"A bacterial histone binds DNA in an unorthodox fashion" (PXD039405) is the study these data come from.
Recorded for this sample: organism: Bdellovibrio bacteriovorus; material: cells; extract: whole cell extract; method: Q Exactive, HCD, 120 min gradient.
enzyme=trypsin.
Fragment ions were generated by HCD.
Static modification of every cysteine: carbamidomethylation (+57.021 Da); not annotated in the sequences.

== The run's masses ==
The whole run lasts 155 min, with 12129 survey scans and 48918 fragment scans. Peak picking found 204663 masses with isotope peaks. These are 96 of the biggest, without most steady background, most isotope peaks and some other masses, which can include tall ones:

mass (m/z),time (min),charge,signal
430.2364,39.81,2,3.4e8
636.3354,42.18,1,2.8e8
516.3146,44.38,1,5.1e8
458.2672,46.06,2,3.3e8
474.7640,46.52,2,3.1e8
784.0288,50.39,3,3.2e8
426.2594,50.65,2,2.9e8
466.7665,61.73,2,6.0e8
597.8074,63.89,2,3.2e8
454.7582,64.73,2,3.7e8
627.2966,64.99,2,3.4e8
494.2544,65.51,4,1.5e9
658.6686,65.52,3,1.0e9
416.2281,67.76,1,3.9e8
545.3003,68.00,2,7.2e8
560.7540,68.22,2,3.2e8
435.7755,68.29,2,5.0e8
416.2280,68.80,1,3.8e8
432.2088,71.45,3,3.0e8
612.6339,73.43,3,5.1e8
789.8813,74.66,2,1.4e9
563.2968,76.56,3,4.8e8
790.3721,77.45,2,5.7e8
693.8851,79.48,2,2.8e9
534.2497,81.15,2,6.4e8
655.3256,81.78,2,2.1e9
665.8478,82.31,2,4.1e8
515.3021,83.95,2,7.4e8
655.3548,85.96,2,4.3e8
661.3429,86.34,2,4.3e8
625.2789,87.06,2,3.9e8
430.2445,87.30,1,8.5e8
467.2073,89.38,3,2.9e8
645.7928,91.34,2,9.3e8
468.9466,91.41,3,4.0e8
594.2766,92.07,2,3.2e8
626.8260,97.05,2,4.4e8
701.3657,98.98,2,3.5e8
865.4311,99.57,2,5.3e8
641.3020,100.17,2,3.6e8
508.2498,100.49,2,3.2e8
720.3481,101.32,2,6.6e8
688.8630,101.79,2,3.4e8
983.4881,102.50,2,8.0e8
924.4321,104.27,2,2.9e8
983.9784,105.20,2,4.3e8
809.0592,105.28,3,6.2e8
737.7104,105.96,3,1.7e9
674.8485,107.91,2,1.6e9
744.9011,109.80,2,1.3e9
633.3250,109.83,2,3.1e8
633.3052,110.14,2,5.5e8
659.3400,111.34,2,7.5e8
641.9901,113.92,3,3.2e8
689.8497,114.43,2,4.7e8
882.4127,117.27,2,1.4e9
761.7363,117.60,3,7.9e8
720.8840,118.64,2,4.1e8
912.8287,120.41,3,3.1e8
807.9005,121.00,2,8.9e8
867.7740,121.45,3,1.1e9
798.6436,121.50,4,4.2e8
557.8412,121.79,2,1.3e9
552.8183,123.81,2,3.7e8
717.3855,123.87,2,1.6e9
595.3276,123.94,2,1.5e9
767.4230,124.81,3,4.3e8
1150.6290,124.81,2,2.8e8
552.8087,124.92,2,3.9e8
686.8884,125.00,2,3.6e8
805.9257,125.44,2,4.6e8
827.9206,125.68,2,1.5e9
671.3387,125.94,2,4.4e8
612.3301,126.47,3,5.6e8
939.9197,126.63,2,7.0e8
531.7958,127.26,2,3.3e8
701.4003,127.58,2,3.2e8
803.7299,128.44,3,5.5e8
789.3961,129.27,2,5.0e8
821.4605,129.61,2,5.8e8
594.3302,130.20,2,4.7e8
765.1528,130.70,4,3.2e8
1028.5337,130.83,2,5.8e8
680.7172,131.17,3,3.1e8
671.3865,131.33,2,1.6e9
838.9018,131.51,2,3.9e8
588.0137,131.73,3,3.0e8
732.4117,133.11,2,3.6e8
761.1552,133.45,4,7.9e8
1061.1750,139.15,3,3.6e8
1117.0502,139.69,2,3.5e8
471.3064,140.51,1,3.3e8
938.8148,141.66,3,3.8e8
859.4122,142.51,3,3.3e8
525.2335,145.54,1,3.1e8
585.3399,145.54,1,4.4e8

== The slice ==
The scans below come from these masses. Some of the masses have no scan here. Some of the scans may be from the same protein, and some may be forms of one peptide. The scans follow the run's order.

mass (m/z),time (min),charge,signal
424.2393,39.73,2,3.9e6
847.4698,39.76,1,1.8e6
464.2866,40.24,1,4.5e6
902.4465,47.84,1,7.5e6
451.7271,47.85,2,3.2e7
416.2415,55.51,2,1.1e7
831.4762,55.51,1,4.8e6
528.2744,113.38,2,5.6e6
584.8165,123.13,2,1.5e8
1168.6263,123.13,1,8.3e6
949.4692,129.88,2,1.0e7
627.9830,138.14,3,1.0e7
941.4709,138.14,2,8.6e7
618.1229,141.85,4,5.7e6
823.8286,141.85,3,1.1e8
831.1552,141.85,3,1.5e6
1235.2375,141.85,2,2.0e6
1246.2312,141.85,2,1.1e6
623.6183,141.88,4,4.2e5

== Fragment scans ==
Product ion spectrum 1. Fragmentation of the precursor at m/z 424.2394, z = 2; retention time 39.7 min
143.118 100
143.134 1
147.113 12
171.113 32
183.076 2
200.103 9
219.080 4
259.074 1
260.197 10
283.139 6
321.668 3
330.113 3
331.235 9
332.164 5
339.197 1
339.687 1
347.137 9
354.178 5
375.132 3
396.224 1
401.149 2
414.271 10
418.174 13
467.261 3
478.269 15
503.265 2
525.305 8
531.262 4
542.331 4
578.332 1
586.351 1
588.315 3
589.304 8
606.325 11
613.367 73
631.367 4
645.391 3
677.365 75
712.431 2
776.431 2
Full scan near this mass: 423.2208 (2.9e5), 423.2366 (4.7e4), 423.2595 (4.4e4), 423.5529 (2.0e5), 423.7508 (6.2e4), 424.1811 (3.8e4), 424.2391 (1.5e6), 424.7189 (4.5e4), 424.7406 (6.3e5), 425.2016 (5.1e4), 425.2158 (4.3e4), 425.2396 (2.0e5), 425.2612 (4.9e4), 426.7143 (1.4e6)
Fragment annotation: 147.113 y1, 260.197 y2, 331.235 y3, 478.269 y4, 606.325 y5, 677.365 y6, 776.431 y7, 171.113 b2, 414.271 y4-CH4SO, 542.331 y5-CH4SO, 589.304 y5-NH3, 613.367 y6-CH4SO, 712.431 y7-CH4SO, 143.118 a2, 200.103 int(AQ), 219.080 int(M(ox)A), 332.164 int(M(ox)AL), 347.137 int(AQM(ox)), 418.174 int(AQM(ox)A)
Peptide matches:
#1 AVAQM(ox)ALK - 99%
Protein: ATP-dependent Clp protease ATP-binding subunit ClpX (clpX, Q6MH12)

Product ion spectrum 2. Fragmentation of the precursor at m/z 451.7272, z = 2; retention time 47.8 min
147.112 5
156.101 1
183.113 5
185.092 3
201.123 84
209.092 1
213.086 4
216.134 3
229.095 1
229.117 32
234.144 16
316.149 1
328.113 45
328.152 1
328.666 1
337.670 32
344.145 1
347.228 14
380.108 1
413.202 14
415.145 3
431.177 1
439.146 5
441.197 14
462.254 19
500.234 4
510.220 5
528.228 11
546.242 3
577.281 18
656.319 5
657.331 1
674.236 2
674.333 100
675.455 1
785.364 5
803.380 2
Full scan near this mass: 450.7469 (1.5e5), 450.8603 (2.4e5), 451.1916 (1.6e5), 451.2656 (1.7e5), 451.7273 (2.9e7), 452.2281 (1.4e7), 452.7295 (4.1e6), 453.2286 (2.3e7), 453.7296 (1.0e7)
Fragment annotation: 147.112 y1, 234.144 y2, 347.228 y3, 462.254 y4, 577.281 y5, 674.333 y6, 337.670 y6²⁺, 803.380 y7, 229.117 b2, 441.197 b4, 216.134 y2-H2O, 656.319 y6-H2O, 328.666 y6-H2O²⁺, 785.364 y7-H2O, 201.123 a2, 413.202 a4, 185.092 int(PD-CO), 213.086 int(PD), 316.149 int(DLS), 328.113 int(PDD), 344.145 int(DDL), 431.177 int(DDLS), 528.228 int(PDDLS)
Peptide matches:
#1 VEPDDLSK - 99%
Protein: ATP-dependent Clp protease ATP-binding subunit ClpX (clpX, Q6MH12)

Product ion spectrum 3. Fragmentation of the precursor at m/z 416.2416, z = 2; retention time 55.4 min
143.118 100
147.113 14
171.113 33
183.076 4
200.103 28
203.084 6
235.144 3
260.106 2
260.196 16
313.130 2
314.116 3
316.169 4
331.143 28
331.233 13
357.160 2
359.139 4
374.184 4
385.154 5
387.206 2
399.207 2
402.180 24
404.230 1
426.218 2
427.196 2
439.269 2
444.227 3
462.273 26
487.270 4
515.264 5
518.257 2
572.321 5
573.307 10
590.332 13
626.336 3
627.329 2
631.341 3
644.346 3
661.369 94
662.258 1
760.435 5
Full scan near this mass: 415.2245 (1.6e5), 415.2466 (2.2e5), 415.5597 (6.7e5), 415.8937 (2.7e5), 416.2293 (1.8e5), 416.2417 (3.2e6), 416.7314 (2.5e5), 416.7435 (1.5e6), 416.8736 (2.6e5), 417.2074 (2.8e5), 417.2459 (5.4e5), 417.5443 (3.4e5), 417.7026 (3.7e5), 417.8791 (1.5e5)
Compared with scan 1, this peptide measures about 16.00 Da lighter. Shared peaks include that scan's b2, y1, y2 and y3. Shifted by that mass: that scan's y4 to 462.273, y5 to 590.332, y6 to 661.369, y7 to 760.435.
Fragment annotation: 147.113 y1, 260.196 y2, 331.233 y3, 462.273 y4, 590.332 y5, 661.369 y6, 760.435 y7, 171.113 b2, 573.307 y5-NH3, 644.346 y6-NH3, 143.118 a2, 200.103 int(AQ), 203.084 int(MA), 260.106 int(QM), 316.169 int(MAL), 331.143 int(AQM), 402.180 int(AQMA), 444.227 int(QMAL)
Peptide matches:
#1 AVAQMALK - 99%
Protein: ATP-dependent Clp protease ATP-binding subunit ClpX (clpX, Q6MH12)

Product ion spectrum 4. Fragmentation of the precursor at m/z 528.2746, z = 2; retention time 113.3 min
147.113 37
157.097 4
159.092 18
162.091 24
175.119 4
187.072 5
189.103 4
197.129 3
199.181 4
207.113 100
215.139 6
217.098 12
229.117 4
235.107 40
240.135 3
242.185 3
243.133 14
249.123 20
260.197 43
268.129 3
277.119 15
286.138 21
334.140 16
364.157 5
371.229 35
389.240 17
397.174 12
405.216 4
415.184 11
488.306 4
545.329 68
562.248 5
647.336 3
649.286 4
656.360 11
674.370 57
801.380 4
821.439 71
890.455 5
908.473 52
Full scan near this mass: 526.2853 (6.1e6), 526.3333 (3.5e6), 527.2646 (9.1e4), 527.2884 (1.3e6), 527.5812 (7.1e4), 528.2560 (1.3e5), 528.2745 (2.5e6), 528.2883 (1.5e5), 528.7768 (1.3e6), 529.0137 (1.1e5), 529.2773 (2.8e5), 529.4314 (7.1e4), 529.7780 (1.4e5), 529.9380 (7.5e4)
Fragment annotation: 147.113 y1, 260.197 y2, 389.240 y3, 488.306 y4, 545.329 y5, 674.370 y6, 821.439 y7, 908.473 y8, 235.107 b2, 242.185 y2-H2O, 371.229 y3-H2O, 656.360 y6-H2O, 890.455 y8-H2O, 217.098 b2-H2O, 207.113 a2, 157.097 int(GV), 187.072 int(EG), 215.139 int(EL-CO), 229.117 int(VE), 243.133 int(EL), 249.123 int(FE-CO), 268.129 int(EGV-H2O), 277.119 int(FE), 286.138 int(EGV), 334.140 int(FEG), 415.184 int(EGVE)
Peptide matches:
#1 FSFEGVELK - 99%
Protein: ATP-dependent Clp protease ATP-binding subunit ClpX (clpX, Q6MH12)

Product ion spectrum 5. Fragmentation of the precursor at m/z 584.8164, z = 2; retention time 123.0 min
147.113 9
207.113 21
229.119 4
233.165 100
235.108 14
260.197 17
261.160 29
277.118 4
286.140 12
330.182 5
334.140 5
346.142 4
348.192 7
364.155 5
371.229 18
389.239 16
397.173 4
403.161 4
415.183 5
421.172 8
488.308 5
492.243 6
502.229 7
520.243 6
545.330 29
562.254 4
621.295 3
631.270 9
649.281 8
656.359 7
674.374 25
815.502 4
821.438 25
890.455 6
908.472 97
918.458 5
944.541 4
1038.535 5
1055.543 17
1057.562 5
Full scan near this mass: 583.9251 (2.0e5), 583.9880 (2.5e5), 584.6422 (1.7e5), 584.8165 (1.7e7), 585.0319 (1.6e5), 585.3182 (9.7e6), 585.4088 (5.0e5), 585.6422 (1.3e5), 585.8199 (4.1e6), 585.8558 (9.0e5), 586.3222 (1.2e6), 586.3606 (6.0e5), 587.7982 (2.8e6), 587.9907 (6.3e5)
Relative to scan 4, the neutral mass is about 113.08 Da heavier. Recurring here: scan 4's y1, y2, y3, y4, y5, y6, y7 and y8. Moved by the same mass: that scan's b2 to 348.192 (b3 here).
Fragment annotation: 147.113 y1, 260.197 y2, 389.239 y3, 488.308 y4, 545.330 y5, 674.374 y6, 821.438 y7, 908.472 y8, 1055.543 y9, 261.160 b2, 348.192 b3, 371.229 y3-H2O, 656.359 y6-H2O, 890.455 y8-H2O, 330.182 b3-H2O, 233.165 a2, 207.113 int(FS-CO), 229.119 int(VE), 235.108 int(FS), 277.118 int(FE), 286.140 int(EGV), 334.140 int(FEG), 415.183 int(EGVE), 421.172 int(SFEG)
Peptide matches:
#1 LFSFEGVELK - 99%
Protein: ATP-dependent Clp protease ATP-binding subunit ClpX (clpX, Q6MH12)

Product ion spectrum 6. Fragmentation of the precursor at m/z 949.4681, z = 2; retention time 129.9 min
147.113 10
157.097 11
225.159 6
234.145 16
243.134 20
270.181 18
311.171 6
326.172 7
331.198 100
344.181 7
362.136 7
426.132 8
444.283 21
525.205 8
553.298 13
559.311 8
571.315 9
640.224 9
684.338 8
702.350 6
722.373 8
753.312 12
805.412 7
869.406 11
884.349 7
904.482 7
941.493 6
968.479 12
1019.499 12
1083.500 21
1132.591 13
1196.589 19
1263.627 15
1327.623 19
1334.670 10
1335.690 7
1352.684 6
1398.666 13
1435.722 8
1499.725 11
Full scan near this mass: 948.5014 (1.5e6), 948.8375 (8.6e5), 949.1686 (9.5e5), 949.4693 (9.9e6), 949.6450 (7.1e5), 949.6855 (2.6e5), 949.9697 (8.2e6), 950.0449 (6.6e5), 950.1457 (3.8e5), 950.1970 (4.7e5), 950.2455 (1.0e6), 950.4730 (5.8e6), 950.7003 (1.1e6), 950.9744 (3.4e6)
Fragment annotation: 147.113 y1, 234.145 y2, 331.198 y3, 444.283 y4, 559.311 y5, 722.373 y6, 869.406 y7, 968.479 y8, 1083.500 y9, 1196.589 y10, 1327.623 y11, 1398.666 y12, 1499.725 y13, 157.097 b2, 270.181 b3, 571.315 b6, 702.350 b7, 805.412 y7-CH4SO, 904.482 y8-CH4SO, 1019.499 y9-CH4SO, 1132.591 y10-CH4SO, 1263.627 y11-CH4SO, 1334.670 y12-CH4SO, 1435.722 y13-CH4SO, 553.298 b6-H2O, 684.338 b7-H2O, 243.134 int(LE), 326.172 int(DIP), 344.181 int(LET), 362.136 int(DVM(ox)), 426.132 int(M(ox)YD), 525.205 int(DVM(ox)Y)
Peptide matches:
#1 GVLETAMLDVM(ox)YDIPSK - 99%
Protein: ATP-dependent Clp protease ATP-binding subunit ClpX (clpX, Q6MH12)

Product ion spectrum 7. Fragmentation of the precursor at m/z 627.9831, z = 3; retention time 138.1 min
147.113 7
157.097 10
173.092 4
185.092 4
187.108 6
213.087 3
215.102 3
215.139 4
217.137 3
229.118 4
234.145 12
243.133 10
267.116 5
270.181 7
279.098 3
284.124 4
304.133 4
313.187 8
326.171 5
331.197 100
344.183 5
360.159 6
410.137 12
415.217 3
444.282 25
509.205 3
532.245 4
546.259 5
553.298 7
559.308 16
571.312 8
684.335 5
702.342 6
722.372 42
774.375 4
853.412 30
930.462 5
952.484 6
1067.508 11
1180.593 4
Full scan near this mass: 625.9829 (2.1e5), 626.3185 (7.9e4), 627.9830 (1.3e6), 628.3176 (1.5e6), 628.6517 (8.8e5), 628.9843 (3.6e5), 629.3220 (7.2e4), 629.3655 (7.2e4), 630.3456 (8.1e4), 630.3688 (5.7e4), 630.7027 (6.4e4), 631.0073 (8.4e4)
Compared with scan 6, this peptide measures about 15.99 Da lighter. Recurring here: scan 6's b6, b7, y1, y2, y3, y4, y5 and y6. Shifted by that mass: that scan's y7 to 853.412, y8 to 952.484, y9 to 1067.508, y10 to 1180.593.
Fragment annotation: 147.113 y1, 234.145 y2, 331.197 y3, 444.282 y4, 559.308 y5, 722.372 y6, 853.412 y7, 952.484 y8, 1067.508 y9, 1180.593 y10, 157.097 b2, 270.181 b3, 571.312 b6, 702.342 b7, 930.462 b9, 313.187 y3-H2O, 553.298 b6-H2O, 684.335 b7-H2O, 173.092 int(TA), 185.092 int(PS), 187.108 int(DV-CO), 215.102 int(DV), 215.139 int(LE-CO), 229.118 int(LD), 243.133 int(LE), 279.098 int(YD), 304.133 int(TAM), 326.171 int(DIP), 344.183 int(LET), 360.159 int(MLD), 410.137 int(MYD), 415.217 int(LETA), 509.205 int(DVMY)
Peptide matches:
#1 GVLETAMLDVMYDIPSK - 99%
Protein: ATP-dependent Clp protease ATP-binding subunit ClpX (clpX, Q6MH12)

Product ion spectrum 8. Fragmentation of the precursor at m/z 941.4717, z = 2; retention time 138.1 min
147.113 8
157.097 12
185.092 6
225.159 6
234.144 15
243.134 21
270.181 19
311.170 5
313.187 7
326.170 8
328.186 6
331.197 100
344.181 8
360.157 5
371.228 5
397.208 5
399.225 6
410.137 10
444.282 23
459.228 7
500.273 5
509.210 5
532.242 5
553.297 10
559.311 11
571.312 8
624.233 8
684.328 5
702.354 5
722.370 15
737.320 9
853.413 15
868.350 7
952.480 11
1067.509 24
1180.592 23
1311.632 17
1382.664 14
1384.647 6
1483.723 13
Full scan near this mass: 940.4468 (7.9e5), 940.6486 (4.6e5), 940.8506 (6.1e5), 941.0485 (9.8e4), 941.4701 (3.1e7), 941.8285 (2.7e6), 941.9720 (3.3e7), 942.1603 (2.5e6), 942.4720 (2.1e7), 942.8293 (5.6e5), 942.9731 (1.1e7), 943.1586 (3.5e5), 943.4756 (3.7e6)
Same neutral mass as scan 7, in a different charge state and at about the same time. The peaks in common include scan 7's y3, y4, y5, y6, y7, y8, y9 and y10.
Fragment annotation: 147.113 y1, 234.144 y2, 331.197 y3, 444.282 y4, 559.311 y5, 722.370 y6, 853.413 y7, 952.480 y8, 1067.509 y9, 1180.592 y10, 1311.632 y11, 1382.664 y12, 1483.723 y13, 157.097 b2, 270.181 b3, 399.225 b4, 500.273 b5, 571.312 b6, 702.354 b7, 313.187 y3-H2O, 553.297 b6-H2O, 371.228 a4, 185.092 int(PS), 243.134 int(LE), 326.170 int(DIP), 328.186 int(LDV), 344.181 int(LET), 360.157 int(MLD), 410.137 int(MYD), 459.228 int(MLDV), 509.210 int(DVMY)
Peptide matches:
#1 GVLETAMLDVMYDIPSK - 99%
Protein: ATP-dependent Clp protease ATP-binding subunit ClpX (clpX, Q6MH12)

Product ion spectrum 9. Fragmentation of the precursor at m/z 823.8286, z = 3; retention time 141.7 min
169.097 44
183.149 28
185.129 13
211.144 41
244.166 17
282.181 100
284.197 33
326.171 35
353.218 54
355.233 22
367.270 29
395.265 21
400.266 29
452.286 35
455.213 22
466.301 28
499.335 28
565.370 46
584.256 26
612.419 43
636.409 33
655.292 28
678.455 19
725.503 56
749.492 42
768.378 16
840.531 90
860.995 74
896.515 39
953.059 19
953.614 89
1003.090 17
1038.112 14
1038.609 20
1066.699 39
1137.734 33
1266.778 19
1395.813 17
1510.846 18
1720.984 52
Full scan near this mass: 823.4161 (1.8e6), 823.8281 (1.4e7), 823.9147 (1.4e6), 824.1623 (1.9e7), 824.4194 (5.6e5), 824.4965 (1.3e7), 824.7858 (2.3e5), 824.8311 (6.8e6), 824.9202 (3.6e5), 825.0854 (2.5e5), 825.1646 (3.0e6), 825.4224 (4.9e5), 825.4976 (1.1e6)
Fragment annotation: 244.166 y2, 400.266 y3, 499.335 y4, 612.419 y5, 725.503 y6, 840.531 y7, 953.614 y8, 1066.699 y9, 1137.734 y10, 1266.778 y11, 1395.813 y12, 1510.846 y13, 1720.984 y15, 860.995 y15²⁺, 896.515 y16²⁺, 953.059 y17²⁺, 1038.112 y19²⁺, 211.144 b2, 282.181 b3, 395.265 b4, 466.301 b5, 565.370 b6, 678.455 b7, 749.492 b8, 183.149 a2, 367.270 a4, 169.097 int(PA), 185.129 int(AI), 284.197 int(IAV), 326.171 int(PLD), 353.218 int(PAIA), 355.233 int(AIAV), 452.286 int(PAIAV), 455.213 int(PLDE), 584.256 int(PLDEE), 655.292 int(PLDEEA), 1038.609 y19²⁺ 13C
Peptide matches:
#1 LPAIAVLAPLDEEALLDILVRPK - 99%
Protein: ATP-dependent Clp protease ATP-binding subunit ClpX (clpX, Q6MH12)

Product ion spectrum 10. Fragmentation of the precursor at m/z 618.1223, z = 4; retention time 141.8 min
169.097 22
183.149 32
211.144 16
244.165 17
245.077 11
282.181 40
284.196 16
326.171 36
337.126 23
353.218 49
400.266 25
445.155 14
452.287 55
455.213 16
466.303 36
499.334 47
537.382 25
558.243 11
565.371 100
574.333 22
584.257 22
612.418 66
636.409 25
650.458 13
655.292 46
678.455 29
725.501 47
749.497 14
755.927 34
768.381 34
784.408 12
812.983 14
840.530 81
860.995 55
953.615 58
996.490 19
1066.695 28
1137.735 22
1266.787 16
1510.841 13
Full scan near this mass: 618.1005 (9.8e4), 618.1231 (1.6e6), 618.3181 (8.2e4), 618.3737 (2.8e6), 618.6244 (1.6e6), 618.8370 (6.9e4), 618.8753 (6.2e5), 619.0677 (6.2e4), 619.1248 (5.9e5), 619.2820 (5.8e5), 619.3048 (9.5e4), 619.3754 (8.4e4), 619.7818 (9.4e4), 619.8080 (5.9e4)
Same neutral mass as scan 9, in a different charge state and at about the same time. The peaks in common include that scan's y6, y7, y8, y9, y10, y11, y13 and y15²⁺.
Fragment annotation: 244.165 y2, 400.266 y3, 499.334 y4, 612.418 y5, 725.501 y6, 840.530 y7, 953.615 y8, 1066.695 y9, 1137.735 y10, 1266.787 y11, 1510.841 y13, 755.927 y13²⁺, 860.995 y15²⁺, 574.333 y15³⁺, 211.144 b2, 282.181 b3, 466.303 b5, 565.371 b6, 678.455 b7, 749.497 b8, 183.149 a2, 650.458 a7, 169.097 int(PA), 245.077 int(DE), 284.196 int(IAV), 326.171 int(PLD), 353.218 int(PAIA), 445.155 int(DEEA), 452.287 int(PAIAV), 455.213 int(PLDE), 584.257 int(PLDEE), 655.292 int(PLDEEA)
Peptide matches:
#1 LPAIAVLAPLDEEALLDILVRPK - 99%
Protein: ATP-dependent Clp protease ATP-binding subunit ClpX (clpX, Q6MH12)

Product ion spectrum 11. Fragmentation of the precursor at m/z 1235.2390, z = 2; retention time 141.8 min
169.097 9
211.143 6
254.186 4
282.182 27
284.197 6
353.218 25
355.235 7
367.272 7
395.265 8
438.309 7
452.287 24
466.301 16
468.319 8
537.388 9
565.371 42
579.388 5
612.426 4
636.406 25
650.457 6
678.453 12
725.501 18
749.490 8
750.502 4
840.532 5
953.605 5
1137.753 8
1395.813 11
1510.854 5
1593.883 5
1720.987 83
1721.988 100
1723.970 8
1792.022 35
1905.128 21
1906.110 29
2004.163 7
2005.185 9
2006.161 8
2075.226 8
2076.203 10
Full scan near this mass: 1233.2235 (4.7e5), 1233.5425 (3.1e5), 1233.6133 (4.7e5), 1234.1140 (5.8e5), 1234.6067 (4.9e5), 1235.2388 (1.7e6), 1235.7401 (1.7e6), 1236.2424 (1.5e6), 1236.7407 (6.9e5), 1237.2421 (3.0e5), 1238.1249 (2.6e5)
The same neutral mass as scan 9, at another charge and at about the same time. Recurring here: that scan's y5, y6, y7, y8, y10, y12, y13 and y15.
Fragment annotation: 612.426 y5, 725.501 y6, 840.532 y7, 953.605 y8, 1137.753 y10, 1395.813 y12, 1510.854 y13, 1720.987 y15, 1792.022 y16, 1905.128 y17, 2004.163 y18, 2075.226 y19, 211.143 b2, 282.182 b3, 395.265 b4, 466.301 b5, 565.371 b6, 678.453 b7, 749.490 b8, 254.186 a3, 367.272 a4, 438.309 a5, 650.457 a7, 169.097 int(PA), 284.197 int(IAV), 353.218 int(PAIA), 355.235 int(AIAV), 452.287 int(PAIAV), 1721.988 y15 13C
Peptide matches:
#1 LPAIAVLAPLDEEALLDILVRPK - 99%
Protein: ATP-dependent Clp protease ATP-binding subunit ClpX (clpX, Q6MH12)

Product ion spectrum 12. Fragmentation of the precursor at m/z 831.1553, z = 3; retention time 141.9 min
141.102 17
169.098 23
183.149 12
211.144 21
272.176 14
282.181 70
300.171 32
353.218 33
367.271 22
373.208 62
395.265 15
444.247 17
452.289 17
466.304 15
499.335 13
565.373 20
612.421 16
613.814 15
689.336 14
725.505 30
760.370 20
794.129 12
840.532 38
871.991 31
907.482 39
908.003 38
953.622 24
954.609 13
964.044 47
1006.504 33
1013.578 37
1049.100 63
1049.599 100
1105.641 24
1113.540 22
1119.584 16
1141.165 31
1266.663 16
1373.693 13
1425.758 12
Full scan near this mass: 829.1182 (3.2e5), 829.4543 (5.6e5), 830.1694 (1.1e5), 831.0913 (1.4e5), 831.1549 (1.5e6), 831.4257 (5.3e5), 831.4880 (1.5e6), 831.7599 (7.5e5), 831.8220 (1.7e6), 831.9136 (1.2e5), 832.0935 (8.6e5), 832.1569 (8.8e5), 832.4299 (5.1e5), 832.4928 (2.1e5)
Against scan 9, the neutral mass is about 21.98 Da heavier. Recurring here: scan 9's b4, b5, b6, y4, y5, y6, y7 and y8. Shifted by that mass, divided by the ion's charge: scan 9's y15²⁺ to 871.991, y17²⁺ to 964.044, y19²⁺ to 1049.100.
Fragment annotation: 499.335 y4, 612.421 y5, 725.505 y6, 840.532 y7, 953.622 y8, 871.991 y15²⁺, 964.044 y17²⁺, 1013.578 y18²⁺, 1049.100 y19²⁺, 1105.641 y20²⁺, 1141.165 y21²⁺, 211.144 b2, 282.181 b3, 395.265 b4, 466.304 b5, 565.373 b6, 1425.758 b14, 183.149 a2, 367.271 a4, 141.102 int(PA-CO), 169.098 int(PA), 353.218 int(PAIA), 452.289 int(PAIAV), 1049.599 y19²⁺ 13C
Peptide matches:
#1 LPAIAVLAPLDEEALLDILVRPK with a sodium ion in place of a proton (+21.982 Da) (unlocalised) - 90%
Protein: ATP-dependent Clp protease ATP-binding subunit ClpX (clpX, Q6MH12)

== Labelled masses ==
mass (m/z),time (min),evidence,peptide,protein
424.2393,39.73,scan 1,AVAQM(ox)ALK,clpX
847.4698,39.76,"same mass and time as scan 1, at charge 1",AVAQM(ox)ALK,clpX
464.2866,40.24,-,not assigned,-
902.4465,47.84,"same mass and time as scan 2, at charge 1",VEPDDLSK,clpX
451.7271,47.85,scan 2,VEPDDLSK,clpX
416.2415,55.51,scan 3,AVAQMALK,clpX
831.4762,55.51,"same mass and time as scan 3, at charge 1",AVAQMALK,clpX
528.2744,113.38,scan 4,FSFEGVELK,clpX
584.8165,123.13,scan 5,LFSFEGVELK,clpX
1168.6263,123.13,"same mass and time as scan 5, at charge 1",LFSFEGVELK,clpX
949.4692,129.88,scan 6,GVLETAMLDVM(ox)YDIPSK,clpX
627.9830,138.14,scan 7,GVLETAMLDVMYDIPSK,clpX
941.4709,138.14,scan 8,GVLETAMLDVMYDIPSK,clpX
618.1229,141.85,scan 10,LPAIAVLAPLDEEALLDILVRPK,clpX
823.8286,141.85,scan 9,LPAIAVLAPLDEEALLDILVRPK,clpX
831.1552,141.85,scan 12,"LPAIAVLAPLDEEALLDILVRPK plus a sodium ion in place of a proton (+21.982 Da), site not determined",clpX
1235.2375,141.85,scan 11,LPAIAVLAPLDEEALLDILVRPK,clpX
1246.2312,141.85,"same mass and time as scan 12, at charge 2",LPAIAVLAPLDEEALLDILVRPK + a sodium ion in place of a proton (+21.982 Da) (site open),clpX
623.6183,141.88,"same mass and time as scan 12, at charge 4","LPAIAVLAPLDEEALLDILVRPK plus a sodium ion in place of a proton (+21.982 Da), site not determined",clpX

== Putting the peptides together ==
- Scans 1, 2, 3, 4, 5, 6, 7, 8, 9, 10, 11 and 12: 6 peptides of ATP-dependent Clp protease ATP-binding subunit ClpX (clpX, Q6MH12). These scans cover residues 289-296, 307-329, 339-348, 356-363 and 373-389 of its 431 residues.